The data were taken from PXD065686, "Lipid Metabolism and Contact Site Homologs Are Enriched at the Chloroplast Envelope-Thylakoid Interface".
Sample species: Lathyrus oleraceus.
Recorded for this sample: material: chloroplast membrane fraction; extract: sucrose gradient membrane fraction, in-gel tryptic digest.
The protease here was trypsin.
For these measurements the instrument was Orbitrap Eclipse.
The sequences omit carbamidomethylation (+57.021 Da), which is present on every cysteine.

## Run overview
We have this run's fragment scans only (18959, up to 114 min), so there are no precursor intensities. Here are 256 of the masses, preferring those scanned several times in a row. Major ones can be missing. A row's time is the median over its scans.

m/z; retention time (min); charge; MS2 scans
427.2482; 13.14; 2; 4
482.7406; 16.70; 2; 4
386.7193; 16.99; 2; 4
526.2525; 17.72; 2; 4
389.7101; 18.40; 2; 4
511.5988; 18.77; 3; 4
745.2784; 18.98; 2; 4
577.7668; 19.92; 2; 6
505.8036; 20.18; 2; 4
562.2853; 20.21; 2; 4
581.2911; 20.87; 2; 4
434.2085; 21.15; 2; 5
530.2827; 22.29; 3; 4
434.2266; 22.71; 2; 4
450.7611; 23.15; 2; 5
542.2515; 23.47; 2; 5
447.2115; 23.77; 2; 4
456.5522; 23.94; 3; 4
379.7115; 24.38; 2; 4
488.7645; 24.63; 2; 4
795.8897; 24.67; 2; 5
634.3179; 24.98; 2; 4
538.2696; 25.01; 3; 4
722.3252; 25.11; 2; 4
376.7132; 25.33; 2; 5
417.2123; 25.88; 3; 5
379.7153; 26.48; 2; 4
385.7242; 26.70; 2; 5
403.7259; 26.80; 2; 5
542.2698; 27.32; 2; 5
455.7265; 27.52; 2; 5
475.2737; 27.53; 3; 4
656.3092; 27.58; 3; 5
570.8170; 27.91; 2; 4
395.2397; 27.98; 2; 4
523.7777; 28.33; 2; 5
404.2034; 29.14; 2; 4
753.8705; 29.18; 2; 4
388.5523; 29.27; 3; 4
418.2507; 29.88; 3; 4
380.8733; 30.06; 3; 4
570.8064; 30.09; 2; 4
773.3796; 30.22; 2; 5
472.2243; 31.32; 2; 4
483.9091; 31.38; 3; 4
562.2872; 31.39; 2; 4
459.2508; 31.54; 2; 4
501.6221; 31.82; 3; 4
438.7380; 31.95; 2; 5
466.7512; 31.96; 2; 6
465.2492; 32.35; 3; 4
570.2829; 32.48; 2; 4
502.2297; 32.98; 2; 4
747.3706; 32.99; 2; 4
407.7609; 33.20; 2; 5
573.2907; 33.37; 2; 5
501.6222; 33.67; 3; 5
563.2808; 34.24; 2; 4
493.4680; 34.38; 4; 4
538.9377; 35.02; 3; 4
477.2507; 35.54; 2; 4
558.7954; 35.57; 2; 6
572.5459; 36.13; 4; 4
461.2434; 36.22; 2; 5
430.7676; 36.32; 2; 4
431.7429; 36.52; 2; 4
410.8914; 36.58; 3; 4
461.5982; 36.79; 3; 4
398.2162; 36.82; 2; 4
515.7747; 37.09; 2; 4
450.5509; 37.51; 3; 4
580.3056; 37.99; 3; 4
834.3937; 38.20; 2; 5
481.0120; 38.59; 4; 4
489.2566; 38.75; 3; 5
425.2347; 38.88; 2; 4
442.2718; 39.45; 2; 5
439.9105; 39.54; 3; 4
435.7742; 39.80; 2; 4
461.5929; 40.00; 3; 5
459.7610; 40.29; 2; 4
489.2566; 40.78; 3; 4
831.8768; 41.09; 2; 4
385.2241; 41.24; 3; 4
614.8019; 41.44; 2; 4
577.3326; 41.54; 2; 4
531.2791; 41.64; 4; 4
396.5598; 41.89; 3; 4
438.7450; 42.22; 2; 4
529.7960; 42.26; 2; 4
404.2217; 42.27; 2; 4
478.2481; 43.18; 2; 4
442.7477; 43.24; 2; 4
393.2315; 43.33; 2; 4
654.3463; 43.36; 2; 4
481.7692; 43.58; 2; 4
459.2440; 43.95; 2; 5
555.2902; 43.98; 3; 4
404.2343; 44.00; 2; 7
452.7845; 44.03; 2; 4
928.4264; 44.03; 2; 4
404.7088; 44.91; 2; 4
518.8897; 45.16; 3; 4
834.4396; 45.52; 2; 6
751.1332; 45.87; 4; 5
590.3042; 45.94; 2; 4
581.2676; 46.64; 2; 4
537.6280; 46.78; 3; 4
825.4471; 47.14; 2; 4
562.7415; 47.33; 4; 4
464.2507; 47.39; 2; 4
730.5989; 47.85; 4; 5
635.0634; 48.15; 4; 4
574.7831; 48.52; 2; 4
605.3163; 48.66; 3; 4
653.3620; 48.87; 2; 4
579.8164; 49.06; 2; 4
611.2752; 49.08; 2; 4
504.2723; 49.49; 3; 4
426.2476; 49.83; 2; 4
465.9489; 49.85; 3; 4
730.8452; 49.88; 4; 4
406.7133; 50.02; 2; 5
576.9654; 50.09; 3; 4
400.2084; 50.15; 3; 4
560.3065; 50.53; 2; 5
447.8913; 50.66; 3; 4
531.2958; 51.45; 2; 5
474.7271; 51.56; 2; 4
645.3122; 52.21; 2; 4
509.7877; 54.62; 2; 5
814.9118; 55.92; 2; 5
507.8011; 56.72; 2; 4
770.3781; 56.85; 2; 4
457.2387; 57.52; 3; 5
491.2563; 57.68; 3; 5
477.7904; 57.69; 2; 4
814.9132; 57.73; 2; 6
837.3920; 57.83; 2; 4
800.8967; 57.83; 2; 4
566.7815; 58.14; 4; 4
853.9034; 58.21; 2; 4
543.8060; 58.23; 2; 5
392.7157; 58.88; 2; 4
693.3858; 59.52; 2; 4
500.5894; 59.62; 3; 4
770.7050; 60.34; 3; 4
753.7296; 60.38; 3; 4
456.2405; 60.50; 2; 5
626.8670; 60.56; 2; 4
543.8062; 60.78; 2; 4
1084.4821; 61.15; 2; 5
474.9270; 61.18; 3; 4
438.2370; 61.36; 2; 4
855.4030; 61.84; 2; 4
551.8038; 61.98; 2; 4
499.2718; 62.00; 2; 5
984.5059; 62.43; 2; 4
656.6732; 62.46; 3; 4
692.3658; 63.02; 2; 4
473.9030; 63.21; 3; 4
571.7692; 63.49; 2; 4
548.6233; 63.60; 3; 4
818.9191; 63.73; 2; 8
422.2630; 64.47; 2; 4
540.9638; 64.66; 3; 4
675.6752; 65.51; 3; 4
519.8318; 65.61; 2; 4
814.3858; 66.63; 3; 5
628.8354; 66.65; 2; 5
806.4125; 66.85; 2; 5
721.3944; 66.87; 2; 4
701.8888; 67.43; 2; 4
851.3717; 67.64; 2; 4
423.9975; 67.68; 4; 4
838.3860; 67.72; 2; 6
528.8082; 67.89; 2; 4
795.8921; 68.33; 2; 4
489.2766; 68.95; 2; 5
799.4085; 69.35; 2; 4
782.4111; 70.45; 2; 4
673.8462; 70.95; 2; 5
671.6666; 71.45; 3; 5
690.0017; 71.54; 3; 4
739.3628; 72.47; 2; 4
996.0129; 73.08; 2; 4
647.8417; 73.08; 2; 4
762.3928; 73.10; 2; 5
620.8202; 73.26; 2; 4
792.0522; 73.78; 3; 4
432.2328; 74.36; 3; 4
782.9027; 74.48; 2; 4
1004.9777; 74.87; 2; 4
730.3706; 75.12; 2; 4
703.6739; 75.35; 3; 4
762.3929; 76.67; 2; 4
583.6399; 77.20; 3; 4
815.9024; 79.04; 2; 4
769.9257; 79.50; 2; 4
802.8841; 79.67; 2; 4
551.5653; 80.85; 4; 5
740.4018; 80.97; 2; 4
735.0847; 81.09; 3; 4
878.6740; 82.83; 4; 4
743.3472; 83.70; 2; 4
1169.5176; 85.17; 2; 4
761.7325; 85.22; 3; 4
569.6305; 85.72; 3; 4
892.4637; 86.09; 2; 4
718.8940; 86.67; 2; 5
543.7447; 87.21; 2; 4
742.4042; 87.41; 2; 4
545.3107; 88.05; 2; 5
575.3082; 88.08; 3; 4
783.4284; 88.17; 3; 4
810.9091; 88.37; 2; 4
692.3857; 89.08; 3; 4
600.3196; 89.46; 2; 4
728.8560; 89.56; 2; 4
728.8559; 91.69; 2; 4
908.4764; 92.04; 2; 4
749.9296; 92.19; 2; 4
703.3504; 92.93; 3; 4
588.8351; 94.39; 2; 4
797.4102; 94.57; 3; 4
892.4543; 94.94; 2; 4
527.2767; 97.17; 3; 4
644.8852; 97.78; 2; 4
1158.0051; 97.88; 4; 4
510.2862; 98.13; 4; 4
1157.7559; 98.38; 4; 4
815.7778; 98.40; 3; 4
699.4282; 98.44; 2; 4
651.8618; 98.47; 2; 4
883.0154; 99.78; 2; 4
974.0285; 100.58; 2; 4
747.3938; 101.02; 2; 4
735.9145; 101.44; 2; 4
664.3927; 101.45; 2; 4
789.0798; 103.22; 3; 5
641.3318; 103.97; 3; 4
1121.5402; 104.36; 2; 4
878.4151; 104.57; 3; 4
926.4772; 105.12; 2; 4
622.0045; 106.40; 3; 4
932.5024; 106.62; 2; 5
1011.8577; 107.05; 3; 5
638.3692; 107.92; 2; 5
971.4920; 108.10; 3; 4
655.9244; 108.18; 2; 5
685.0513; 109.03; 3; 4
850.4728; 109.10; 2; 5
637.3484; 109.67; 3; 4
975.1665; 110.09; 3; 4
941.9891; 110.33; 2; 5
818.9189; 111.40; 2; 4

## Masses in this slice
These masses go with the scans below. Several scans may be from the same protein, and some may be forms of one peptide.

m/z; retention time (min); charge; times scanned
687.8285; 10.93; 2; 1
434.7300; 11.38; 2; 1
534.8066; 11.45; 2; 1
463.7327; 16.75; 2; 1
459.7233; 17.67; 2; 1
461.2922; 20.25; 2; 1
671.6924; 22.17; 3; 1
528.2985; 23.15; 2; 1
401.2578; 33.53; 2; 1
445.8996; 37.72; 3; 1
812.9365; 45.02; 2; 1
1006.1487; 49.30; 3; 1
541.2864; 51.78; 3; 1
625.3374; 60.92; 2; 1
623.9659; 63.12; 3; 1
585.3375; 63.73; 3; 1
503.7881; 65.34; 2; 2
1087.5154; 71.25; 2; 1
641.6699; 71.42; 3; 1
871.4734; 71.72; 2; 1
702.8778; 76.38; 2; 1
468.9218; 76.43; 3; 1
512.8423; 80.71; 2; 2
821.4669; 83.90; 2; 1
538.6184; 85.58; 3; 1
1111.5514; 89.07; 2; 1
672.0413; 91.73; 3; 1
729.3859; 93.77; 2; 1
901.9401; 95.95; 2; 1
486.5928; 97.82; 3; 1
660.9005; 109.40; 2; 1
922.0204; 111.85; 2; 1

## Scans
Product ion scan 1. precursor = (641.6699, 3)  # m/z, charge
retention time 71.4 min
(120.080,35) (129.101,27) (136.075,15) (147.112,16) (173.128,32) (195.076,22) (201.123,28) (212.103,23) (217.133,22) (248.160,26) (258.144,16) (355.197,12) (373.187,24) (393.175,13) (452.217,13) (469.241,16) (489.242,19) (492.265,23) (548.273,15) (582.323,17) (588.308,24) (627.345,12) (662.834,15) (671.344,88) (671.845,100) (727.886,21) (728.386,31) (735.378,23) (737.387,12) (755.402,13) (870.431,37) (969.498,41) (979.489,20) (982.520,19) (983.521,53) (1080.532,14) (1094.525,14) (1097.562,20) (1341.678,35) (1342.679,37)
Peptide candidates:
- NPSAVIPFQVDQHLETK - 0.99
Fragment matches:
- 120.08: Imm-F
- 129.10: y_1-H2O
- 147.11: y_1
- 195.08: b_2-NH3
- 212.10: b_2
- 248.16: y_2
- 258.14: internal-SAV
- 355.20: internal-PSAV
- 373.19: internal-PFQ
- 452.22: b_5-NH3
- 469.24: b_5
- 582.32: b_6
- 627.35: y_5
- 662.83: y_11-NH3^2
- 671.34: y_11^2
- 671.85: y_11^2 M+1
- 727.89: y_12^2
- 728.39: y_12^2 M+1
- 737.39: y_6-H2O
- 755.40: y_6
- 870.43: y_7
- 969.50: y_8
- 1080.53: y_9-NH3
- 1097.56: y_9
- 1341.68: y_11
- 1342.68: y_11 M+1

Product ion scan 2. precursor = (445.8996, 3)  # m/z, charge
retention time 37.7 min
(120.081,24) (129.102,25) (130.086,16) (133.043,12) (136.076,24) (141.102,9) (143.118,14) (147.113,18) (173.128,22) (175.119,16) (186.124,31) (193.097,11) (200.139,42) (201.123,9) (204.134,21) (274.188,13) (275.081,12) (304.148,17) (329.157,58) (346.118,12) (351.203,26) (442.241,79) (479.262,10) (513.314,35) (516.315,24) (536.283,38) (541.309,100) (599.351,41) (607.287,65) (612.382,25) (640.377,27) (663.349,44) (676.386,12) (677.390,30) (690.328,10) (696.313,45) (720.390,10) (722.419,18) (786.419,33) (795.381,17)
Peptide candidates:
- RGDIVVCGGAFGK - 0.99
Fragment matches:
- 120.08: Imm-F
- 129.10: y_1-H2O
- 130.09: y_1-NH3
- 133.04: Imm-C(cam)
- 147.11: y_1
- 186.12: y_2-H2O
- 204.13: y_2
- 275.08: internal-CGG
- 329.16: b_3
- 346.12: internal-CGGA
- 351.20: y_3
- 442.24: b_4
- 479.26: y_5
- 513.31: a_5
- 536.28: y_6
- 541.31: b_5
- 612.38: a_6
- 640.38: b_6
- 696.31: y_7
- 795.38: y_8

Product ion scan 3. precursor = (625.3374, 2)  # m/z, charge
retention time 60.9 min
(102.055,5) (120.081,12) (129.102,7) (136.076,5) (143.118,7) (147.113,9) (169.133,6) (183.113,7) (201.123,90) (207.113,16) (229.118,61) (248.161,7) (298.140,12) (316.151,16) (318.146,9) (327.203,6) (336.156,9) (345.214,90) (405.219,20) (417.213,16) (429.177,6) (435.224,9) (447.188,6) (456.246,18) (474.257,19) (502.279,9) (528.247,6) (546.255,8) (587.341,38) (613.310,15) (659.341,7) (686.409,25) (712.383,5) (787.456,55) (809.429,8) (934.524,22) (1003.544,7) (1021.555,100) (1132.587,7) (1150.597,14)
Peptide candidates:
- VESFTVLEPTK - 0.99
Fragment matches:
- 102.06: Imm-E
- 120.08: Imm-F
- 129.10: y_1-H2O
- 147.11: y_1
- 201.12: a_2
- 229.12: b_2
- 248.16: y_2
- 298.14: b_3-H2O
- 316.15: b_3
- 318.15: internal-SFT-H2O
- 327.20: y_3-H2O
- 336.16: internal-SFT
- 345.21: y_3
- 435.22: internal-SFTV
- 456.25: y_4-H2O
- 474.26: y_4
- 502.28: y_9-H2O^2
- 546.26: b_5-H2O
- 587.34: y_5
- 686.41: y_6
- 787.46: y_7
- 934.52: y_8
- 1003.54: y_9-H2O
- 1021.56: y_9
- 1132.59: y_10-H2O
- 1150.60: y_10

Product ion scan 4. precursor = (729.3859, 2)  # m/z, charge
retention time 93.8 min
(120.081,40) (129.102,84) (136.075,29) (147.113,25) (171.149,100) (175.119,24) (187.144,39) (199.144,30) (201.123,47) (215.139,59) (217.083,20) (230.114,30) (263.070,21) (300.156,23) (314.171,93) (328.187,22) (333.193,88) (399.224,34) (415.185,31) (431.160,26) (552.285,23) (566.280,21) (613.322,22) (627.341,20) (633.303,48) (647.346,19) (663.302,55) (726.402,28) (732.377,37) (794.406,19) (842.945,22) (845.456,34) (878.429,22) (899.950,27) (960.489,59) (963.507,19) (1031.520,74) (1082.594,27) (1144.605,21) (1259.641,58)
Peptide candidates:
- VVDLADIVANN(deam)WK - 0.85
- VVDLADIVAN(deam)NWK - 0.15
Too few site-determining ions to place the modification firmly.
Fragment matches under the best match:
- 129.10: y_1-H2O
- 147.11: y_1
- 171.15: a_2
- 199.14: b_2
- 300.16: internal-DLA
- 314.17: b_3
- 328.19: internal-VDL
- 333.19: y_2
- 399.22: internal-VDLA
- 415.19: internal-DLAD
- 613.32: b_6
- 633.30: y_5
- 726.40: b_7
- 732.38: y_6
- 845.46: y_7
- 960.49: y_8
- 1031.52: y_9
- 1144.61: y_10
- 1259.64: y_11

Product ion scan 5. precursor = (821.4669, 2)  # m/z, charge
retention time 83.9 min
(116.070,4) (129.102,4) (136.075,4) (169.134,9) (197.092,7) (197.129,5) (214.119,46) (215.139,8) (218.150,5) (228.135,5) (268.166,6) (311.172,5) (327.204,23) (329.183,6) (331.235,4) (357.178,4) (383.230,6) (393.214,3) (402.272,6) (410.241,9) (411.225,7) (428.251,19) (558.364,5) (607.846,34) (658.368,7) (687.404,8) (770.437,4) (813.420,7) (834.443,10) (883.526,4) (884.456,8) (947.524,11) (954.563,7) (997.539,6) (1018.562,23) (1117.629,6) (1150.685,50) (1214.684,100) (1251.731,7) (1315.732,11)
Peptide candidates:
- VNLTPVALM(ox)EGVALAK - 0.99
Fragment matches:
- 129.10: y_1-H2O
- 169.13: internal-PV-CO
- 197.09: b_2-NH3
- 197.13: internal-PV
- 214.12: b_2
- 215.14: internal-LT
- 218.15: y_2
- 228.14: internal-NL
- 268.17: internal-PVA
- 311.17: internal-NLT-H2O
- 327.20: b_3
- 329.18: internal-NLT
- 331.24: y_3
- 357.18: internal-EGVA
- 402.27: y_4
- 410.24: b_4-H2O
- 411.23: b_4-NH3
- 428.25: b_4
- 558.36: y_6
- 607.85: y_12^2
- 658.37: y_13^2
- 687.40: y_7
- 770.44: y_8-CH4SO
- 834.44: y_8
- 883.53: y_9-CH4SO
- 947.52: y_9
- 954.56: y_10-CH4SO
- 1018.56: y_10
- 1117.63: y_11
- 1150.69: y_12-CH4SO
- 1214.68: y_12
- 1251.73: y_13-CH4SO
- 1315.73: y_13

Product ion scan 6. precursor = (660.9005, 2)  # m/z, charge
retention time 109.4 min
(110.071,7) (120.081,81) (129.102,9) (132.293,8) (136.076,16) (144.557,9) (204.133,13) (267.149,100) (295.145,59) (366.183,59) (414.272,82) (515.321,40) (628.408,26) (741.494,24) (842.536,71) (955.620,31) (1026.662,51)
Peptide candidates:
- FFAITLLTPLGK - 0.99
Fragment matches:
- 120.08: Imm-F
- 129.10: y_1-H2O
- 204.13: y_2
- 267.15: a_2
- 295.15: b_2
- 366.18: b_3
- 414.27: y_4
- 515.32: y_5
- 628.41: y_6
- 741.49: y_7
- 842.54: y_8
- 955.62: y_9
- 1026.66: y_10

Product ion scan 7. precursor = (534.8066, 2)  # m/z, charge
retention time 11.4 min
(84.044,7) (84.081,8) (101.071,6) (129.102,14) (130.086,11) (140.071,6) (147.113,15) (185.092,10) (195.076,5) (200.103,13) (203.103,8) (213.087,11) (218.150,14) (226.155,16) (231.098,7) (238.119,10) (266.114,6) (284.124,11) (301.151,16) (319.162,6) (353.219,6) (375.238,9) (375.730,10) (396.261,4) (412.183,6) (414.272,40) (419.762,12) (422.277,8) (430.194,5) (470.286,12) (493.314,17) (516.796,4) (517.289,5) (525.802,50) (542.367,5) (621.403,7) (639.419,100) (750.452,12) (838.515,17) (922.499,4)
Peptide candidates:
- ETAQPKPVAK - 0.99
Fragment matches:
- 84.04: Imm-E-H2O
- 84.08: Imm-K-NH3
- 101.07: Imm-Q
- 129.10: y_1-H2O
- 130.09: y_1-NH3
- 147.11: y_1
- 200.10: internal-AQ
- 203.10: a_2
- 213.09: b_2-H2O
- 218.15: y_2
- 226.16: internal-PK
- 231.10: b_2
- 284.12: b_3-H2O
- 301.15: internal-TAQ
- 375.73: y_7-NH3^2
- 396.26: y_4-H2O
- 412.18: b_4-H2O
- 414.27: y_4
- 419.76: y_8^2
- 422.28: internal-PKPV
- 430.19: b_4
- 470.29: y_9^2
- 493.31: internal-PKPVA
- 525.80: prec-H2O^2
- 542.37: y_5
- 639.42: y_6
- 750.45: y_7-NH3
- 838.52: y_8
- 922.50: b_9

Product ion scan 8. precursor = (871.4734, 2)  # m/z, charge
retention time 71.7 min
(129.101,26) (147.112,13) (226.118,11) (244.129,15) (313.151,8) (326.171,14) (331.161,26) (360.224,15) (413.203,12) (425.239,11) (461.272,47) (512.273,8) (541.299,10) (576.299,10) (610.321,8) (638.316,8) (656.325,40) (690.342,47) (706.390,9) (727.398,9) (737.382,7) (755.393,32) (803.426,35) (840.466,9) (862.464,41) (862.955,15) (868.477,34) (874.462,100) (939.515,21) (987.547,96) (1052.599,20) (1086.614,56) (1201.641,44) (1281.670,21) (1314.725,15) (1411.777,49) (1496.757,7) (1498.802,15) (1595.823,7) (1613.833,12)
Peptide candidates:
- KDSPLDVIAINDTGGVK - 0.99
Fragment matches:
- 129.10: y_1-H2O
- 147.11: y_1
- 226.12: b_2-H2O
- 244.13: b_2
- 313.15: b_3-H2O
- 326.17: internal-PLD
- 331.16: b_3
- 360.22: y_4
- 413.20: internal-DSPL
- 425.24: internal-PLDV
- 461.27: y_5
- 541.30: b_5
- 576.30: y_6
- 638.32: b_6-H2O
- 656.33: b_6
- 690.34: y_7
- 706.39: y_14^2
- 727.40: a_7
- 737.38: b_7-H2O
- 755.39: b_7
- 803.43: y_8
- 862.46: prec-H2O^2
- 862.96: prec-NH3^2
- 868.48: b_8
- 874.46: y_9
- 939.52: b_9
- 987.55: y_10
- 1052.60: b_10
- 1086.61: y_11
- 1201.64: y_12
- 1281.67: b_12
- 1314.73: y_13
- 1411.78: y_14
- 1496.76: b_15
- 1498.80: y_15
- 1595.82: b_16
- 1613.83: y_16

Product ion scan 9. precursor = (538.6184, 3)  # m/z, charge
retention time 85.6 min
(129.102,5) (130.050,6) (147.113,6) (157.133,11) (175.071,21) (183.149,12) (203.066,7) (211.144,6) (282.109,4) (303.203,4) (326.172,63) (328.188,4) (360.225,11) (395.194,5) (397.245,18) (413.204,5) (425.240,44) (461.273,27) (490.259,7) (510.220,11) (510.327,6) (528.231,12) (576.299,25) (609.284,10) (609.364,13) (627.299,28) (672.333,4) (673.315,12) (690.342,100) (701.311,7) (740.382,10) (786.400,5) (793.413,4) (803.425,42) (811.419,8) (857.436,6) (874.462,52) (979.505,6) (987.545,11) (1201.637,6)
Compared with scan 8, this peptide measures about 128.10 Da lighter. The peaks in common include that scan's y_4, y_5, y_6, y_7, y_8, y_9, y_10 and y_12. Shifted by that mass: scan 8's b_3 to 203.07 (b_2 here), b_5 to 413.20 (b_4 here), b_6 to 528.23 (b_5 here), b_7 to 627.30 (b_6 here), b_8 to 740.38 (b_7 here).
Peptide candidates:
- DSPLDVIAINDTGGVK - 0.99
Fragment matches:
- 129.10: y_1-H2O
- 147.11: y_1
- 175.07: a_2
- 183.15: internal-PL-CO
- 203.07: b_2
- 211.14: internal-PL
- 282.11: b_3-H2O
- 303.20: y_3
- 326.17: internal-PLD
- 328.19: internal-LDV
- 360.23: y_4
- 395.19: b_4-H2O
- 413.20: b_4
- 425.24: internal-PLDV
- 461.27: y_5
- 510.22: b_5-H2O
- 528.23: b_5
- 576.30: y_6
- 609.28: b_6-H2O
- 609.36: internal-PLDVIA
- 627.30: b_6
- 672.33: y_7-H2O
- 673.32: y_7-NH3
- 690.34: y_7
- 740.38: b_7
- 786.40: y_8-NH3
- 793.41: b_8-H2O
- 803.43: y_8
- 811.42: b_8
- 857.44: y_9-NH3
- 874.46: y_9
- 987.55: y_10
- 1201.64: y_12

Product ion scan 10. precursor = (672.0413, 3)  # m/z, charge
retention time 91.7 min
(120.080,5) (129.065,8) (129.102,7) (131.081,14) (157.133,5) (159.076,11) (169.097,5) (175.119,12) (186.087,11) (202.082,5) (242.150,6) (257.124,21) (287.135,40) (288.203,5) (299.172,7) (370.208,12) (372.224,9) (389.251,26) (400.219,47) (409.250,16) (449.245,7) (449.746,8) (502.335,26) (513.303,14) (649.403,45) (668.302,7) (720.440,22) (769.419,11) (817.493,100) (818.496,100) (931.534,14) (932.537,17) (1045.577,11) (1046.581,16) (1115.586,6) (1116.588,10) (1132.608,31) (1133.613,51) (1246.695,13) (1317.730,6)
Peptide candidates:
- SAQLIGQAISNNPAFITLR - 0.99
Fragment matches:
- 120.08: Imm-F
- 131.08: a_2
- 159.08: b_2
- 169.10: internal-PA
- 175.12: y_1
- 186.09: internal-GQ
- 202.08: internal-SN
- 242.15: internal-QL
- 257.12: internal-GQA
- 287.14: b_3
- 288.20: y_2
- 299.17: internal-IGQ
- 370.21: internal-IGQA
- 372.22: y_3-NH3
- 389.25: y_3
- 400.22: b_4
- 409.25: y_7^2
- 502.34: y_4
- 513.30: b_5
- 649.40: y_5
- 720.44: y_6
- 769.42: b_8
- 817.49: y_7
- 818.50: y_7 M+1
- 931.53: y_8
- 1045.58: y_9
- 1115.59: y_10-NH3
- 1132.61: y_10

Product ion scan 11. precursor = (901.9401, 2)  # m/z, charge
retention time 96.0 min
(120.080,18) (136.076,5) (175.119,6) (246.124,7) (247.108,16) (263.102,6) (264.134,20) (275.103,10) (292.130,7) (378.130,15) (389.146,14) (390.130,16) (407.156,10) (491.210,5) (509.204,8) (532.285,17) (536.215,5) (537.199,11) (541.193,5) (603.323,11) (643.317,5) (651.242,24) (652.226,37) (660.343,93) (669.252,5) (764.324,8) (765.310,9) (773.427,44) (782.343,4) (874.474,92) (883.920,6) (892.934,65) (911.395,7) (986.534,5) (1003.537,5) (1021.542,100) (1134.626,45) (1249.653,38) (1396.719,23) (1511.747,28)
Peptide candidates:
- QYDFDLFTIGAGSGGVR - 0.99
Fragment matches:
- 120.08: Imm-F
- 136.08: Imm-Y
- 175.12: y_1
- 263.10: internal-DF
- 264.13: a_2
- 275.10: b_2-NH3
- 292.13: b_2
- 378.13: internal-DFD
- 389.15: b_3-H2O
- 390.13: b_3-NH3
- 407.16: b_3
- 491.21: internal-DFDL
- 532.29: y_6
- 536.22: b_4-H2O
- 537.20: b_4-NH3
- 541.19: internal-YDFD
- 603.32: y_7
- 643.32: y_8-NH3
- 651.24: b_5-H2O
- 652.23: b_5-NH3
- 660.34: y_8
- 669.25: b_5
- 764.32: b_6-H2O
- 765.31: b_6-NH3
- 773.43: y_9
- 782.34: b_6
- 874.47: y_10
- 892.93: prec-H2O^2
- 911.40: b_7-H2O
- 1003.54: y_11-H2O
- 1021.54: y_11
- 1134.63: y_12
- 1249.65: y_13
- 1396.72: y_14
- 1511.75: y_15

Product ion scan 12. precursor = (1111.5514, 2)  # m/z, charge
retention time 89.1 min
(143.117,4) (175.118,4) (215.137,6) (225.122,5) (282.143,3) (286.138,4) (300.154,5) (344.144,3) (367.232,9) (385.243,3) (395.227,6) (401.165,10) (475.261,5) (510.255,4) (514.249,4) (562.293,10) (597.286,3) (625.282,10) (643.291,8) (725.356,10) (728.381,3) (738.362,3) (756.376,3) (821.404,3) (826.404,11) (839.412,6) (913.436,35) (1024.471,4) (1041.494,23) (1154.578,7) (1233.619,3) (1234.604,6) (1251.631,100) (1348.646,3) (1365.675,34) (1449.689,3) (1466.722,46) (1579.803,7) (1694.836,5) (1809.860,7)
Peptide candidates:
- EIGIDDITNPLQSTYSSNVR - 0.99
Fragment matches:
- 175.12: y_1
- 215.14: a_2
- 225.12: b_2-H2O
- 282.14: b_3-H2O
- 286.14: internal-GID
- 300.15: b_3
- 344.14: internal-IDD
- 395.23: b_4-H2O
- 401.17: internal-GIDD
- 475.26: y_4
- 510.26: b_5-H2O
- 562.29: y_5
- 625.28: b_6-H2O
- 643.29: b_6
- 725.36: y_6
- 728.38: a_7
- 738.36: b_7-H2O
- 756.38: b_7
- 826.40: y_7
- 839.41: b_8-H2O
- 913.44: y_8
- 1024.47: y_9-NH3
- 1041.49: y_9
- 1154.58: y_10
- 1233.62: y_11-H2O
- 1234.60: y_11-NH3
- 1251.63: y_11
- 1348.65: y_12-NH3
- 1365.68: y_12
- 1449.69: y_13-NH3
- 1466.72: y_13
- 1579.80: y_14
- 1694.84: y_15
- 1809.86: y_16

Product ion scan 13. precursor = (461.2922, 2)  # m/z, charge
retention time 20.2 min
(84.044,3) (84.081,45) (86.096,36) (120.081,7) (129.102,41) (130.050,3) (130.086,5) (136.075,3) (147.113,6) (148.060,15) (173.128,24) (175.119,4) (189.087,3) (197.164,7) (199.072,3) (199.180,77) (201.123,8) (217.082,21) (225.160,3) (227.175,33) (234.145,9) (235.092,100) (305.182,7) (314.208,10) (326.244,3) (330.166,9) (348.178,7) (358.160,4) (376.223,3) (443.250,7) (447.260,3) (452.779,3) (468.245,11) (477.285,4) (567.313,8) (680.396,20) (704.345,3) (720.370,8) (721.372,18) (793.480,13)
Peptide candidates:
- KLLVYASK - 0.99
Fragment matches:
- 84.08: Imm-K-NH3
- 86.10: Imm-L/I
- 129.10: y_1-H2O
- 130.09: y_1-NH3
- 136.08: Imm-Y
- 147.11: y_1
- 225.16: b_2-NH3
- 234.15: y_2
- 305.18: y_3
- 326.24: internal-LLV
- 376.22: internal-LVY
- 447.26: internal-LVYA
- 452.78: prec-NH3^2
- 468.25: y_4
- 567.31: y_5
- 680.40: y_6
- 793.48: y_7

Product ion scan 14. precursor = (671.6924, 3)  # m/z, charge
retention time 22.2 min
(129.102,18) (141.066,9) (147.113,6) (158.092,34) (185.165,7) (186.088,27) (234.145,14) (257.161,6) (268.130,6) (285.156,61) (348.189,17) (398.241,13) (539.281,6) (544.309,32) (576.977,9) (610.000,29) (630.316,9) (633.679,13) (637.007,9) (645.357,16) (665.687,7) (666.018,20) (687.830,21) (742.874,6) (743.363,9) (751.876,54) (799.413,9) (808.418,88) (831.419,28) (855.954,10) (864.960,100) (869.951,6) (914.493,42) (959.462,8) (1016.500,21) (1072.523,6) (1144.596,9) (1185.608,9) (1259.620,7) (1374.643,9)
Peptide candidates:
- NAVILKDDKGQGETPVNSK - 0.99
Fragment matches:
- 129.10: y_1-H2O
- 147.11: y_1
- 158.09: a_2
- 186.09: b_2
- 234.15: y_2
- 257.16: a_3
- 268.13: b_3-NH3
- 285.16: b_3
- 348.19: y_3
- 398.24: b_4
- 544.31: y_5
- 576.98: y_16^3
- 610.00: y_17^3
- 630.32: y_12^2
- 633.68: y_18^3
- 645.36: y_6
- 665.69: prec-H2O^3
- 666.02: prec-NH3^3
- 687.83: y_13^2
- 742.87: y_14-H2O^2
- 743.36: y_14-NH3^2
- 751.88: y_14^2
- 799.41: y_15-H2O^2
- 808.42: y_15^2
- 831.42: y_8
- 855.95: y_16-H2O^2
- 864.96: y_16^2
- 914.49: y_17^2
- 1016.50: y_10
- 1144.60: y_11
- 1259.62: y_12
- 1374.64: y_13

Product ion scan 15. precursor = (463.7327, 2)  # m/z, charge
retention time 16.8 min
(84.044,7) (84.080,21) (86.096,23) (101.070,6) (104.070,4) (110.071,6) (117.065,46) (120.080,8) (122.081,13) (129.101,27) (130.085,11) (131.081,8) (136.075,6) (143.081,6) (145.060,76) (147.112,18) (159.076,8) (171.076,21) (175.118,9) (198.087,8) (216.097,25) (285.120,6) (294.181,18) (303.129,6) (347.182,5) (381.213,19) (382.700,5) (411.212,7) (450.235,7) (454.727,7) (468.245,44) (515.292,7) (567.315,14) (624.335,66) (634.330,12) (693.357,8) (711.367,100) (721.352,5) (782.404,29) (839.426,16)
Peptide candidates:
- SGASGVSSFK - 0.99
Fragment matches:
- 84.08: Imm-K-NH3
- 117.07: a_2
- 120.08: Imm-F
- 129.10: y_1-H2O
- 130.09: y_1-NH3
- 131.08: internal-AS-CO
- 145.06: b_2
- 147.11: y_1
- 159.08: internal-AS
- 198.09: b_3-H2O
- 216.10: b_3
- 285.12: b_4-H2O
- 294.18: y_2
- 303.13: b_4
- 347.18: y_7-H2O^2
- 381.21: y_3
- 382.70: y_8-H2O^2
- 411.21: y_9-H2O^2
- 450.24: y_4-H2O
- 454.73: prec-H2O^2
- 468.25: y_4
- 567.32: y_5
- 624.34: y_6
- 693.36: y_7-H2O
- 711.37: y_7
- 782.40: y_8
- 839.43: y_9

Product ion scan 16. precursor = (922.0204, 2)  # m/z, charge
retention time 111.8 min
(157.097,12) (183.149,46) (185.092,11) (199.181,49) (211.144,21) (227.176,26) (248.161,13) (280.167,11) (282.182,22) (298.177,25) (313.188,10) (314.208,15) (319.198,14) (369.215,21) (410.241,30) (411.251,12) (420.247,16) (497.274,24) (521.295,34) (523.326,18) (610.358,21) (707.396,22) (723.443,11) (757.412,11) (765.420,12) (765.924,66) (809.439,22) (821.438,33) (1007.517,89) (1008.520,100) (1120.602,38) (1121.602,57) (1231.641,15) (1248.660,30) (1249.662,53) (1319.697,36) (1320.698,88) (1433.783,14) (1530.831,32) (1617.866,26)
Peptide candidates:
- IISPIAQIWNSVTTATK - 0.99
Fragment matches:
- 199.18: a_2
- 227.18: b_2
- 248.16: y_2
- 280.17: internal-ISP-H2O
- 282.18: internal-PIA
- 298.18: internal-ISP
- 313.19: internal-IAQ
- 314.21: b_3
- 319.20: y_3
- 369.22: internal-SPIA
- 410.24: internal-PIAQ
- 420.25: y_4
- 521.30: y_5
- 523.33: internal-PIAQI
- 707.40: y_7
- 723.44: b_7
- 765.42: y_14^2
- 821.44: y_8
- 1007.52: y_9
- 1008.52: y_9 M+1
- 1120.60: y_10
- 1231.64: y_11-NH3
- 1248.66: y_11
- 1319.70: y_12

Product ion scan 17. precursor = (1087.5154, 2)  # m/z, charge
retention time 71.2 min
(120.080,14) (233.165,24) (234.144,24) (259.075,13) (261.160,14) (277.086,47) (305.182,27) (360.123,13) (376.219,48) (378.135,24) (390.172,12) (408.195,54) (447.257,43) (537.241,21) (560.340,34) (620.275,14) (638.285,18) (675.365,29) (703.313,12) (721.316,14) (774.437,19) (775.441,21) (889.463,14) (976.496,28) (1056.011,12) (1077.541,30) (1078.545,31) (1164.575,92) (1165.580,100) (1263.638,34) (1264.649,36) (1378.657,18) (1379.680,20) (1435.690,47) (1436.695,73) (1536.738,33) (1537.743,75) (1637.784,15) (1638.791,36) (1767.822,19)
Peptide candidates:
- FLM(ox)ETTGDVSTSDVDLAAASK - 0.99
Fragment matches:
- 120.08: Imm-F
- 233.17: a_2
- 234.14: y_2
- 259.08: internal-M(ox)E-H2O
- 261.16: b_2
- 277.09: internal-M(ox)E
- 305.18: y_3
- 360.12: internal-M(ox)ET-H2O
- 376.22: y_4
- 378.14: internal-M(ox)ET
- 390.17: internal-LM(ox)E
- 408.20: b_3
- 447.26: y_5
- 537.24: b_4
- 560.34: y_6
- 620.28: b_5-H2O
- 638.29: b_5
- 675.37: y_7
- 721.32: b_6-H2O
- 774.44: y_8
- 889.46: y_9
- 976.50: y_10
- 1077.54: y_11
- 1078.55: y_11 M+1
- 1164.58: y_12
- 1165.58: y_12 M+1
- 1263.64: y_13
- 1264.65: y_13 M+1
- 1435.69: y_15
- 1436.70: y_15 M+1
- 1536.74: y_16
- 1637.78: y_17

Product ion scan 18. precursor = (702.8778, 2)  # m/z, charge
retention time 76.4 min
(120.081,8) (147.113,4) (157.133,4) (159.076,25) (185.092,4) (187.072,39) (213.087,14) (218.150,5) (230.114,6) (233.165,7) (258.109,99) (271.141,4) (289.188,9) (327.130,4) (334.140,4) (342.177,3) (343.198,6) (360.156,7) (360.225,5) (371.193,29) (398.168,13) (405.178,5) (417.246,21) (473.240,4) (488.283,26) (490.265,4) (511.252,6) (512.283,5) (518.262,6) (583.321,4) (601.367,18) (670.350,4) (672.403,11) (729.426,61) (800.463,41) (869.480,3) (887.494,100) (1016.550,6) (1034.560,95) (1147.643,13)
Peptide candidates:
- DAALFSAGAIAGAAAK - 0.99
Fragment matches:
- 120.08: Imm-F
- 147.11: y_1
- 159.08: a_2
- 187.07: b_2
- 218.15: y_2
- 230.11: a_3
- 258.11: b_3
- 271.14: internal-AGAA
- 289.19: y_3
- 343.20: y_4-NH3
- 360.23: y_4
- 371.19: b_4
- 417.25: y_5
- 488.28: y_6
- 490.27: a_5
- 518.26: b_5
- 601.37: y_7
- 672.40: y_8
- 729.43: y_9
- 800.46: y_10
- 869.48: y_11-H2O
- 887.49: y_11
- 1016.55: y_12-H2O
- 1034.56: y_12
- 1147.64: y_13

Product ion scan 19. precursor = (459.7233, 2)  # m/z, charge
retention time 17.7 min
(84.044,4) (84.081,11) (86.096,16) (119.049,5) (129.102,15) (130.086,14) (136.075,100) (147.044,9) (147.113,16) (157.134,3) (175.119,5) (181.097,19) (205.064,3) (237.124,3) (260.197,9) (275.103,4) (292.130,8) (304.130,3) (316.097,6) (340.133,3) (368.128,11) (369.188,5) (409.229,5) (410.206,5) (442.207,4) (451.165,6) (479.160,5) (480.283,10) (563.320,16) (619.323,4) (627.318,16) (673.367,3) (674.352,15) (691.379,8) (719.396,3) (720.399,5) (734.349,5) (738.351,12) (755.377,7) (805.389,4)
Peptide candidates:
- YQM(ox)GYIK - 0.99
Fragment matches:
- 84.04: Imm-Q-NH3
- 84.08: Imm-K-NH3
- 86.10: Imm-L/I
- 129.10: y_1-H2O
- 130.09: y_1-NH3
- 136.08: Imm-Y
- 147.11: y_1
- 205.06: internal-M(ox)G
- 260.20: y_2
- 275.10: b_2-NH3
- 292.13: b_2
- 368.13: internal-M(ox)GY
- 479.16: b_4-NH3
- 480.28: y_4
- 563.32: y_5-CH4SO
- 627.32: y_5
- 691.38: y_6-CH4SO
- 738.35: y_6-NH3
- 755.38: y_6

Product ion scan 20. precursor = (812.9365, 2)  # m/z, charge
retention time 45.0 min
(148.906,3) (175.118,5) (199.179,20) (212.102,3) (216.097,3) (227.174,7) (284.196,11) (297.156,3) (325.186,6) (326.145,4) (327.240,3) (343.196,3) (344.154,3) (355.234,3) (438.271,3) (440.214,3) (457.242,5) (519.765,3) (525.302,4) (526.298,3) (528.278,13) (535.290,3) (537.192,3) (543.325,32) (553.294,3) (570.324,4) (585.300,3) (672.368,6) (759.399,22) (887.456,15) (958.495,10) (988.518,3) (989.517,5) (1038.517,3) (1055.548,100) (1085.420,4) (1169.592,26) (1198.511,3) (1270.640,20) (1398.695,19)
Peptide candidates:
- IIGATNPAQSEPGTIR - 0.99
Fragment matches:
- 175.12: y_1
- 199.18: a_2
- 212.10: internal-NP
- 216.10: internal-TN
- 227.17: b_2
- 284.20: b_3
- 297.16: internal-PAQ
- 327.24: a_4
- 343.20: internal-IGAT
- 344.15: internal-GATN
- 355.23: b_4
- 438.27: b_5-H2O
- 519.77: y_10-NH3^2
- 526.30: y_5-NH3
- 528.28: y_10^2
- 543.33: y_5
- 553.29: b_6-NH3
- 570.32: b_6
- 585.30: y_11^2
- 672.37: y_6
- 759.40: y_7
- 887.46: y_8
- 958.50: y_9
- 1038.52: y_10-NH3
- 1055.55: y_10
- 1169.59: y_11
- 1270.64: y_12
- 1398.70: y_14

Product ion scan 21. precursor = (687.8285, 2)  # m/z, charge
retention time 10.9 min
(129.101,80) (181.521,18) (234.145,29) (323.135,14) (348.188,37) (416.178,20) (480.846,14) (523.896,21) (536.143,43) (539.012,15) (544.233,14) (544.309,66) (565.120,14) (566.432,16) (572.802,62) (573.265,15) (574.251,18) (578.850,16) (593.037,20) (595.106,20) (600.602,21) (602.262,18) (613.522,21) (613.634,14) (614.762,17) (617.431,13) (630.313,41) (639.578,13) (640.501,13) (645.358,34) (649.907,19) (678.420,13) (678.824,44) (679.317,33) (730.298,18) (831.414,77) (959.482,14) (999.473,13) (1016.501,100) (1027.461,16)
Relative to scan 14, this peptide measures about 638.41 Da lighter. Shared peaks include that scan's y_2, y_3, y_5, y_6, y_8, y_10 and y_12^2.
Peptide candidates:
- DDKGQGETPVNSK - 0.99
Fragment matches:
- 129.10: y_1-H2O
- 234.15: y_2
- 348.19: y_3
- 416.18: b_4
- 544.23: b_5
- 544.31: y_5
- 572.80: y_11^2
- 630.31: y_12^2
- 645.36: y_6
- 678.82: prec-H2O^2
- 679.32: prec-NH3^2
- 730.30: b_7
- 831.41: y_8
- 959.48: y_9
- 999.47: y_10-NH3
- 1016.50: y_10
- 1027.46: b_10

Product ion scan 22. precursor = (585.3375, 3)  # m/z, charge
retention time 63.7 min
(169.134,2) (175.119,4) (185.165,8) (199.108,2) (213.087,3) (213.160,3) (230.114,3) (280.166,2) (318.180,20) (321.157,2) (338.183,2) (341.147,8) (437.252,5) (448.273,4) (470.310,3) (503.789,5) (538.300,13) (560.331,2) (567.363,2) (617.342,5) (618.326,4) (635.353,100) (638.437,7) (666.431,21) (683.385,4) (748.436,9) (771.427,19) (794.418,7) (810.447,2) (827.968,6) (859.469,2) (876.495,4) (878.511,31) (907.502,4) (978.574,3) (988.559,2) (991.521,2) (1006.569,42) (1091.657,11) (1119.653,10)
Peptide candidates:
- VLTRPVPDQLPTVYR - 0.99
Fragment matches:
- 175.12: y_1
- 185.17: a_2
- 199.11: internal-PT
- 213.09: internal-PD
- 213.16: b_2
- 318.18: y_5^2
- 321.16: y_2-NH3
- 338.18: y_2
- 341.15: internal-PDQ
- 437.25: y_3
- 470.31: b_4
- 503.79: b_9^2
- 538.30: y_4
- 560.33: b_10^2
- 567.36: b_5
- 617.34: y_5-H2O
- 618.33: y_5-NH3
- 635.35: y_5
- 638.44: a_6
- 666.43: b_6
- 748.44: y_6
- 771.43: y_13^2
- 827.97: y_14^2
- 859.47: y_7-NH3
- 876.50: y_7
- 878.51: b_8
- 978.57: a_9
- 988.56: b_9-H2O
- 991.52: y_8
- 1006.57: b_9
- 1091.66: a_10
- 1119.65: b_10

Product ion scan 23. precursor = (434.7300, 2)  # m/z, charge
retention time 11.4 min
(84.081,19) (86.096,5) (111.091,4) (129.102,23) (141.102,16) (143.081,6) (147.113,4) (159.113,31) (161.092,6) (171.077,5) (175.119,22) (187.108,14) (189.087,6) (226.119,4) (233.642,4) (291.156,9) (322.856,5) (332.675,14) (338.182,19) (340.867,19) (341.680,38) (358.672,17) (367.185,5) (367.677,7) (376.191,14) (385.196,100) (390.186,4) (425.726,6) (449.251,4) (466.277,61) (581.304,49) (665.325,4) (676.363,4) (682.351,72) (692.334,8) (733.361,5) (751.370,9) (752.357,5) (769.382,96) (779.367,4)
Peptide candidates:
- VSTDKYR - 0.99
Fragment matches:
- 84.08: Imm-K-NH3
- 159.11: a_2
- 161.09: internal-ST-CO
- 171.08: internal-ST-H2O
- 175.12: y_1
- 187.11: b_2
- 189.09: internal-ST
- 291.16: y_4^2
- 332.68: y_5-H2O^2
- 338.18: y_2
- 341.68: y_5^2
- 376.19: y_6-H2O^2
- 385.20: y_6^2
- 425.73: prec-H2O^2
- 449.25: y_3-NH3
- 466.28: y_3
- 581.30: y_4
- 665.33: y_5-NH3
- 682.35: y_5
- 751.37: y_6-H2O
- 752.36: y_6-NH3
- 769.38: y_6

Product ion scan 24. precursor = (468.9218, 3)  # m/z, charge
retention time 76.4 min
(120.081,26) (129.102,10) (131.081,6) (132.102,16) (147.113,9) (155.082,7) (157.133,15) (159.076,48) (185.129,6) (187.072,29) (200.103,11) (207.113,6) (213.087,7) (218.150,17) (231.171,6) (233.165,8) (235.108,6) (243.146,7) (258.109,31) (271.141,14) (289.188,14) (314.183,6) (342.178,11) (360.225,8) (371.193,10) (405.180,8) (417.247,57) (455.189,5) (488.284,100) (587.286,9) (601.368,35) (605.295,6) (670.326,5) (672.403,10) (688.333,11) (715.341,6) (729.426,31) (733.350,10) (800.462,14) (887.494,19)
Same neutral mass as scan 18, in a different charge state and at about the same time. Shared peaks include scan 18's y_4, y_5, y_6, y_7, y_8, y_9, y_10 and y_11.
Peptide candidates:
- DAALFSAGAIAGAAAK - 0.99
Fragment matches:
- 120.08: Imm-F
- 129.10: y_1-H2O
- 147.11: y_1
- 157.13: internal-AL-CO
- 159.08: a_2
- 185.13: internal-AL
- 187.07: b_2
- 200.10: internal-AGA
- 207.11: internal-FS-CO
- 218.15: y_2
- 235.11: internal-FS
- 258.11: b_3
- 271.14: internal-AGAA
- 289.19: y_3
- 360.23: y_4
- 371.19: b_4
- 417.25: y_5
- 488.28: y_6
- 587.29: b_6-H2O
- 601.37: y_7
- 605.30: b_6
- 672.40: y_8
- 715.34: b_8-H2O
- 729.43: y_9
- 733.35: b_8
- 800.46: y_10
- 887.49: y_11

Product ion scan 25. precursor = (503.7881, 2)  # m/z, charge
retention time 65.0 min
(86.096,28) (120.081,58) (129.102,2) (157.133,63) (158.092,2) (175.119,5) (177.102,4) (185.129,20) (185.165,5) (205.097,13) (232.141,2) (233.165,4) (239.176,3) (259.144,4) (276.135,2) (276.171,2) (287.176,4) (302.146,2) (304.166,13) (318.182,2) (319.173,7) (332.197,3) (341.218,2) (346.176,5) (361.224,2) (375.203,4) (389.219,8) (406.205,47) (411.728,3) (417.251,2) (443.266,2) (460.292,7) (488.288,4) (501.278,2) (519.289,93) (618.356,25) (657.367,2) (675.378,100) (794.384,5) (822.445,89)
Peptide candidates:
- ALFGVISSGR - 0.99
Fragment matches:
- 86.10: Imm-L/I
- 120.08: Imm-F
- 157.13: a_2
- 158.09: y_1-NH3
- 175.12: y_1
- 177.10: internal-FG-CO
- 185.13: b_2
- 205.10: internal-FG
- 232.14: y_2
- 302.15: y_3-NH3
- 304.17: internal-FGV
- 318.18: internal-LFG
- 319.17: y_3
- 332.20: b_3
- 361.22: a_4
- 389.22: b_4
- 406.21: y_4
- 411.73: y_8^2
- 417.25: internal-LFGV
- 460.29: a_5
- 488.29: b_5
- 501.28: y_5-H2O
- 519.29: y_5
- 618.36: y_6
- 657.37: y_7-H2O
- 675.38: y_7
- 822.45: y_8

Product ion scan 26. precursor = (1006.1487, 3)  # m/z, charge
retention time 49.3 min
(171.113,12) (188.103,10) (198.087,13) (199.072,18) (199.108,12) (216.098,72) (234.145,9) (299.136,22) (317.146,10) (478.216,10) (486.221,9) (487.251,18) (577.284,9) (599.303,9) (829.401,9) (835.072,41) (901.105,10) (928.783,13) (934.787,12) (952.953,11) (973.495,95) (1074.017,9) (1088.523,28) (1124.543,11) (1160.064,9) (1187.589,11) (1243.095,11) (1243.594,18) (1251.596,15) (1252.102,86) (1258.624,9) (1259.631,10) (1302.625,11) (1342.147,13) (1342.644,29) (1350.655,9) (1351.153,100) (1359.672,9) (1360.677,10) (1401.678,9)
Peptide candidates:
- NTTPTPSATEITNNSQTAVDPNGKVDESK - 0.90
Fragment matches:
- 171.11: internal-AV
- 188.10: a_2
- 198.09: b_2-H2O
- 199.07: b_2-NH3
- 199.11: internal-TP
- 216.10: b_2
- 234.15: y_2
- 299.14: b_3-H2O
- 317.15: b_3
- 478.22: y_4
- 486.22: internal-PSATE
- 487.25: y_9^2
- 577.28: y_5
- 599.30: internal-PSATEI
- 973.50: y_9
- 1088.52: y_10
- 1187.59: y_11
- 1243.10: y_24-NH3^2
- 1243.59: y_24-NH3^2 M+1
- 1251.60: y_24^2
- 1258.62: y_12
- 1259.63: y_12 M+1
- 1342.15: y_26-NH3^2
- 1342.64: y_13-NH3
- 1350.66: y_26^2
- 1359.67: y_13
- 1360.68: y_13 M+1

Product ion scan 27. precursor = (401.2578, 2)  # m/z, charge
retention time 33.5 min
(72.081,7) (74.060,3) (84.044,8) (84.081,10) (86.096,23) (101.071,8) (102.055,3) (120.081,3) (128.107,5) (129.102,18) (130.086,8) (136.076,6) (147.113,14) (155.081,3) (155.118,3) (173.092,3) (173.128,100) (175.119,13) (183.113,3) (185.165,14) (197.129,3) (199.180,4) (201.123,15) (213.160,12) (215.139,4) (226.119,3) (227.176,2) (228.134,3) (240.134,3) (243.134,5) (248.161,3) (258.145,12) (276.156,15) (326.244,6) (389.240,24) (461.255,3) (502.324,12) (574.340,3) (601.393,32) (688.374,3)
Peptide candidates:
- TVVILEK - 0.99
Fragment matches:
- 72.08: Imm-V
- 74.06: a_1
- 84.04: Imm-E-H2O
- 84.08: Imm-K-NH3
- 86.10: Imm-L/I
- 102.06: Imm-E
- 129.10: y_1-H2O
- 130.09: y_1-NH3
- 147.11: y_1
- 173.13: a_2
- 183.11: b_2-H2O
- 185.17: internal-VI-CO
- 199.18: internal-IL-CO
- 201.12: b_2
- 213.16: internal-VI
- 215.14: internal-LE-CO
- 227.18: internal-IL
- 243.13: internal-LE
- 258.15: y_2-H2O
- 276.16: y_2
- 326.24: internal-VIL
- 389.24: y_3
- 502.32: y_4
- 601.39: y_5

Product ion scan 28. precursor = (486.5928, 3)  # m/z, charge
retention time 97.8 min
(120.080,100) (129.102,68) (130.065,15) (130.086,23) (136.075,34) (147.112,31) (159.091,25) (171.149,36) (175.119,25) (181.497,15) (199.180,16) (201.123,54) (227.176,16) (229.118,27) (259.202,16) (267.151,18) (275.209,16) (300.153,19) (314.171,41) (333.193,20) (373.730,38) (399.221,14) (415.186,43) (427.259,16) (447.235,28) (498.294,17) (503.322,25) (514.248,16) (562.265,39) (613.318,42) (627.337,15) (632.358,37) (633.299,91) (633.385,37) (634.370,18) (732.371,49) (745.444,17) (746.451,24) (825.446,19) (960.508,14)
Same neutral mass as scan 4, at another charge, but 4 min later. A modification may sit on another residue here, which would move the fragments between the two sites. Recurring here: scan 4's b_3, b_6, y_1, y_2, y_5 and y_6.
Peptide candidates:
- VVDLADIVAN(deam)NWK - 0.95
- VVDLADIVANN(deam)WK - 0.05
Too few site-determining ions to place the modification firmly.
Fragment matches under the best match:
- 129.10: y_1-H2O
- 130.09: y_1-NH3
- 147.11: y_1
- 159.09: Imm-W
- 171.15: a_2
- 300.15: internal-DLA
- 314.17: b_3
- 333.19: y_2
- 399.22: internal-VDLA
- 415.19: internal-DLAD
- 427.26: b_4
- 447.24: y_3
- 498.29: b_5
- 562.27: y_4
- 613.32: b_6
- 633.30: y_5
- 732.37: y_6

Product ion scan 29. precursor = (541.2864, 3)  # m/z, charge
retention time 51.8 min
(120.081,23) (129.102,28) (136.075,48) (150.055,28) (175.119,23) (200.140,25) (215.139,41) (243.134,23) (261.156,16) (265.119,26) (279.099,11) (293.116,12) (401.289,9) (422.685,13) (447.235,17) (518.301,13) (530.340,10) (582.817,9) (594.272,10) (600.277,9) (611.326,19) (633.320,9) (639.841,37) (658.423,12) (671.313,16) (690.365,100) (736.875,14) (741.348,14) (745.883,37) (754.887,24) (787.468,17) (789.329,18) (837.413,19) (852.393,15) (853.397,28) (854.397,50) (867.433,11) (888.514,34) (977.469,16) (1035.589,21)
Peptide candidates:
- IETGGEFTEKEIIR - 0.99
Fragment matches:
- 120.08: Imm-F
- 175.12: y_1
- 215.14: a_2
- 243.13: b_2
- 401.29: y_3
- 518.30: y_8^2
- 530.34: y_4
- 582.82: y_9^2
- 611.33: y_10^2
- 639.84: y_11^2
- 658.42: y_5
- 690.37: y_12^2
- 745.88: y_13-H2O^2
- 754.89: y_13^2
- 787.47: y_6
- 888.51: y_7
- 1035.59: y_8

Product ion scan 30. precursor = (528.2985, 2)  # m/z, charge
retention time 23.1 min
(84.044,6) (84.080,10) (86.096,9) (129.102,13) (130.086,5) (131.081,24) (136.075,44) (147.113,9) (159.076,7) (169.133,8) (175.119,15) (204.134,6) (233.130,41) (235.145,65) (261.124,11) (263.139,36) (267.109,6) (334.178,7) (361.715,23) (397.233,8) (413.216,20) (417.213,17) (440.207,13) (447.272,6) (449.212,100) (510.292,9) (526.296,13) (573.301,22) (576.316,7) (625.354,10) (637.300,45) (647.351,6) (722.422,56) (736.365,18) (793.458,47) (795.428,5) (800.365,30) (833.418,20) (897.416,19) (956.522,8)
Peptide candidates:
- VYAPVIHEK - 0.99
Fragment matches:
- 84.04: Imm-E-H2O
- 84.08: Imm-K-NH3
- 86.10: Imm-L/I
- 129.10: y_1-H2O
- 130.09: y_1-NH3
- 136.08: Imm-Y
- 147.11: y_1
- 235.15: a_2
- 263.14: b_2
- 267.11: internal-HE
- 334.18: b_3
- 361.72: y_6^2
- 397.23: y_7^2
- 413.22: y_3
- 447.27: internal-PVIH
- 526.30: y_4
- 576.32: internal-PVIHE
- 722.42: y_6
- 793.46: y_7
- 956.52: y_8

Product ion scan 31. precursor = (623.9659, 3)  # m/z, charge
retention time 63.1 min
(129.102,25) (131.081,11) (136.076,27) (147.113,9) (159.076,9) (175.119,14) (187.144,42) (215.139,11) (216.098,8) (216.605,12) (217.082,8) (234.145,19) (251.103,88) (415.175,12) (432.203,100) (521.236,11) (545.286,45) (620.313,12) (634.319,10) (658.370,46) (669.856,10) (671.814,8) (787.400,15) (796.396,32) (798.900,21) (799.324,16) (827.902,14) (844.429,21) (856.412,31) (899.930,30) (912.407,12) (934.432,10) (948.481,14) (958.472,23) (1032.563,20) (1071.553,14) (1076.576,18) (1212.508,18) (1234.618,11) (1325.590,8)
Peptide candidates:
- DYGGDKYINGEIIPCR - 0.99
Fragment matches:
- 136.08: Imm-Y
- 175.12: y_1
- 216.61: y_3^2
- 251.10: a_2
- 415.18: y_3-NH3
- 432.20: y_3
- 545.29: y_4
- 658.37: y_5
- 787.40: y_6
- 796.40: y_14^2
- 799.32: b_7
- 844.43: y_7
- 912.41: b_8
- 958.47: y_8
- 1071.55: y_9
- 1212.51: b_11
- 1234.62: y_10
- 1325.59: b_12

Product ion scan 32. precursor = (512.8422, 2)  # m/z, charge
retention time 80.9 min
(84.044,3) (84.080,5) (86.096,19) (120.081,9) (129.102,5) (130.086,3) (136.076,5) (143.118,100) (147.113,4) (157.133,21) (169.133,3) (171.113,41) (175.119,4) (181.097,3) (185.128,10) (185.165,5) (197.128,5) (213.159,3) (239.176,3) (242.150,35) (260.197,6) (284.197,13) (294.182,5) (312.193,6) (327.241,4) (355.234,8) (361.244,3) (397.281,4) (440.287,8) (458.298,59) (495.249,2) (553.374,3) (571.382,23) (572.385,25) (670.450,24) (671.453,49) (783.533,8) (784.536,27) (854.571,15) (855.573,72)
Peptide candidates:
- AVALVLPTLK - 0.99
Fragment matches:
- 84.08: Imm-K-NH3
- 86.10: Imm-L/I
- 129.10: y_1-H2O
- 130.09: y_1-NH3
- 143.12: a_2
- 147.11: y_1
- 157.13: internal-AL-CO
- 171.11: b_2
- 185.13: internal-AL
- 185.17: internal-LV-CO
- 213.16: internal-LV
- 242.15: b_3
- 260.20: y_2
- 284.20: internal-VAL
- 294.18: internal-LPT-H2O
- 312.19: internal-LPT
- 327.24: a_4
- 355.23: b_4
- 361.24: y_3
- 397.28: internal-ALVL
- 440.29: y_4-H2O
- 458.30: y_4
- 553.37: y_5-H2O
- 571.38: y_5
- 670.45: y_6
- 783.53: y_7
- 854.57: y_8

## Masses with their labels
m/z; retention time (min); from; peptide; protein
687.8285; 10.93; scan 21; DDKGQGETPVNSK; Translation initiation factor IF-2, chloroplastic (A0A9D4YJ53)
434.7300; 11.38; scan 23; VSTDKYR; F1F0-ATPase inhibitor protein (A0A9D4ZWU1)
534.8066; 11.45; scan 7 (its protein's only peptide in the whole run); ETAQPKPVAK; Protein TIC 62 (A0A9D4VSJ8) (rests on one peptide)
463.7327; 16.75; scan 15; SGASGVSSFK; Dolichyl-diphosphooligosaccharide--protein glycosyltransferase subunit 1 (A0A9D4WD63)
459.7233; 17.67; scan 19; YQM(ox)GYIK; rpoC1
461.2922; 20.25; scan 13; KLLVYASK; GR
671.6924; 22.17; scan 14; NAVILKDDKGQGETPVNSK; Translation initiation factor IF-2, chloroplastic (A0A9D4YJ53)
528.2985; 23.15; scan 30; VYAPVIHEK; NusG-like N-terminal domain-containing protein (A0A9D5A1E2)
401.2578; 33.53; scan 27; TVVILEK; Dolichyl-diphosphooligosaccharide--protein glycosyltransferase subunit 1 (A0A9D4WD63)
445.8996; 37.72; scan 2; RGDIVVCGGAFGK; Translation initiation factor IF-2, chloroplastic (A0A9D4YJ53)
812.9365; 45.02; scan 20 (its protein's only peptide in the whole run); IIGATNPAQSEPGTIR; NDPK1 (rests on one peptide)
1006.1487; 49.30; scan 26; NTTPTPSATEITNNSQTAVDPNGKVDESK; TATB
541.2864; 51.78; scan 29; IETGGEFTEKEIIR; Uroporphyrin-III C-methyltransferase (A0A9D4VL64)
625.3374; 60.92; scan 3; VESFTVLEPTK; Dolichyl-diphosphooligosaccharide--protein glycosyltransferase subunit 1 (A0A9D4WD63)
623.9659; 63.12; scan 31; DYGGDKYINGEIIPCR; Multiple organellar RNA editing factor 9 (A0A9D5BR69)
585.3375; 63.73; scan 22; VLTRPVPDQLPTVYR; Prohibitin (A0A9D4VPM9)
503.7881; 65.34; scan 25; ALFGVISSGR; Uncharacterized protein (A0A9D4ZTV3)
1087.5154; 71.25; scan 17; FLM(ox)ETTGDVSTSDVDLAAASK; Translation initiation factor IF-2, chloroplastic (A0A9D4YJ53)
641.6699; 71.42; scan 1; NPSAVIPFQVDQHLETK; Dolichyl-diphosphooligosaccharide--protein glycosyltransferase subunit 1 (A0A9D4WD63)
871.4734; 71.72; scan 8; KDSPLDVIAINDTGGVK; GAPA
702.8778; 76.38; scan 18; DAALFSAGAIAGAAAK; Uncharacterized protein (A0A9D4Y2V5)
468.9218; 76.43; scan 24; DAALFSAGAIAGAAAK; Uncharacterized protein (A0A9D4Y2V5)
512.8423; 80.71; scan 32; AVALVLPTLK; GAPA
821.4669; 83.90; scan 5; VNLTPVALM(ox)EGVALAK; GR
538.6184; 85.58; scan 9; DSPLDVIAINDTGGVK; GAPA
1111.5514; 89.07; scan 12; EIGIDDITNPLQSTYSSNVR; TATB
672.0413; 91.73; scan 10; SAQLIGQAISNNPAFITLR; Prohibitin (A0A9D4VPM9)
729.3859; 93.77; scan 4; VVDLADIVANN(deam)WK (site uncertain); GAPA
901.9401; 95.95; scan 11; QYDFDLFTIGAGSGGVR; GR
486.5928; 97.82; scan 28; VVDLADIVAN(deam)NWK (site uncertain); GAPA
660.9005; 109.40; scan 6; FFAITLLTPLGK; Dolichyl-diphosphooligosaccharide--protein glycosyltransferase subunit 1 (A0A9D4WD63)
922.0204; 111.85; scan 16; IISPIAQIWNSVTTATK; Uncharacterized protein (A0A9D4ZTV3)

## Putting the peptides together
- Scans 1, 3, 6, 15 and 27: 5 peptides of Dolichyl-diphosphooligosaccharide--protein glycosyltransferase subunit 1 (KIW84_064948, A0A9D4WD63). These scans cover residues 113-124, 183-193, 271-280, 382-398 and 408-414 of its 492 residues.
- Scans 2, 14, 17 and 21: 4 peptides of Translation initiation factor IF-2, chloroplastic (KIW84_010146, A0A9D4YJ53). These scans cover residues 287-305, 703-715 and 838-858 of its 1022 residues.
- Scans 4, 8, 9, 28 and 32: 4 peptides of Glyceraldehyde-3-phosphate dehydrogenase A, chloroplastic (GAPA, P12858). These scans cover residues 93-109, 285-294 and 393-405 of its 405 residues.
- Scans 5, 11 and 13: 3 peptides of Glutathione reductase, chloroplastic/mitochondrial (GR, P27456). These scans cover residues 71-87, 130-137 and 387-402 of its 552 residues.
- Scans 10 and 22: 2 peptides of Prohibitin (KIW84_073807, A0A9D4VPM9). These scans cover residues 104-118 and 230-248 of its 289 residues.
- Scans 12 and 26: 2 peptides of Sec-independent protein translocase protein TATB, chloroplastic (TATB, Q94G16). These scans cover residues 148-196 of its 261 residues.
- Scans 16 and 25: 2 peptides of Uncharacterized protein (KIW84_071551, A0A9D4ZTV3). These scans cover residues 83-92 and 150-166 of its 170 residues.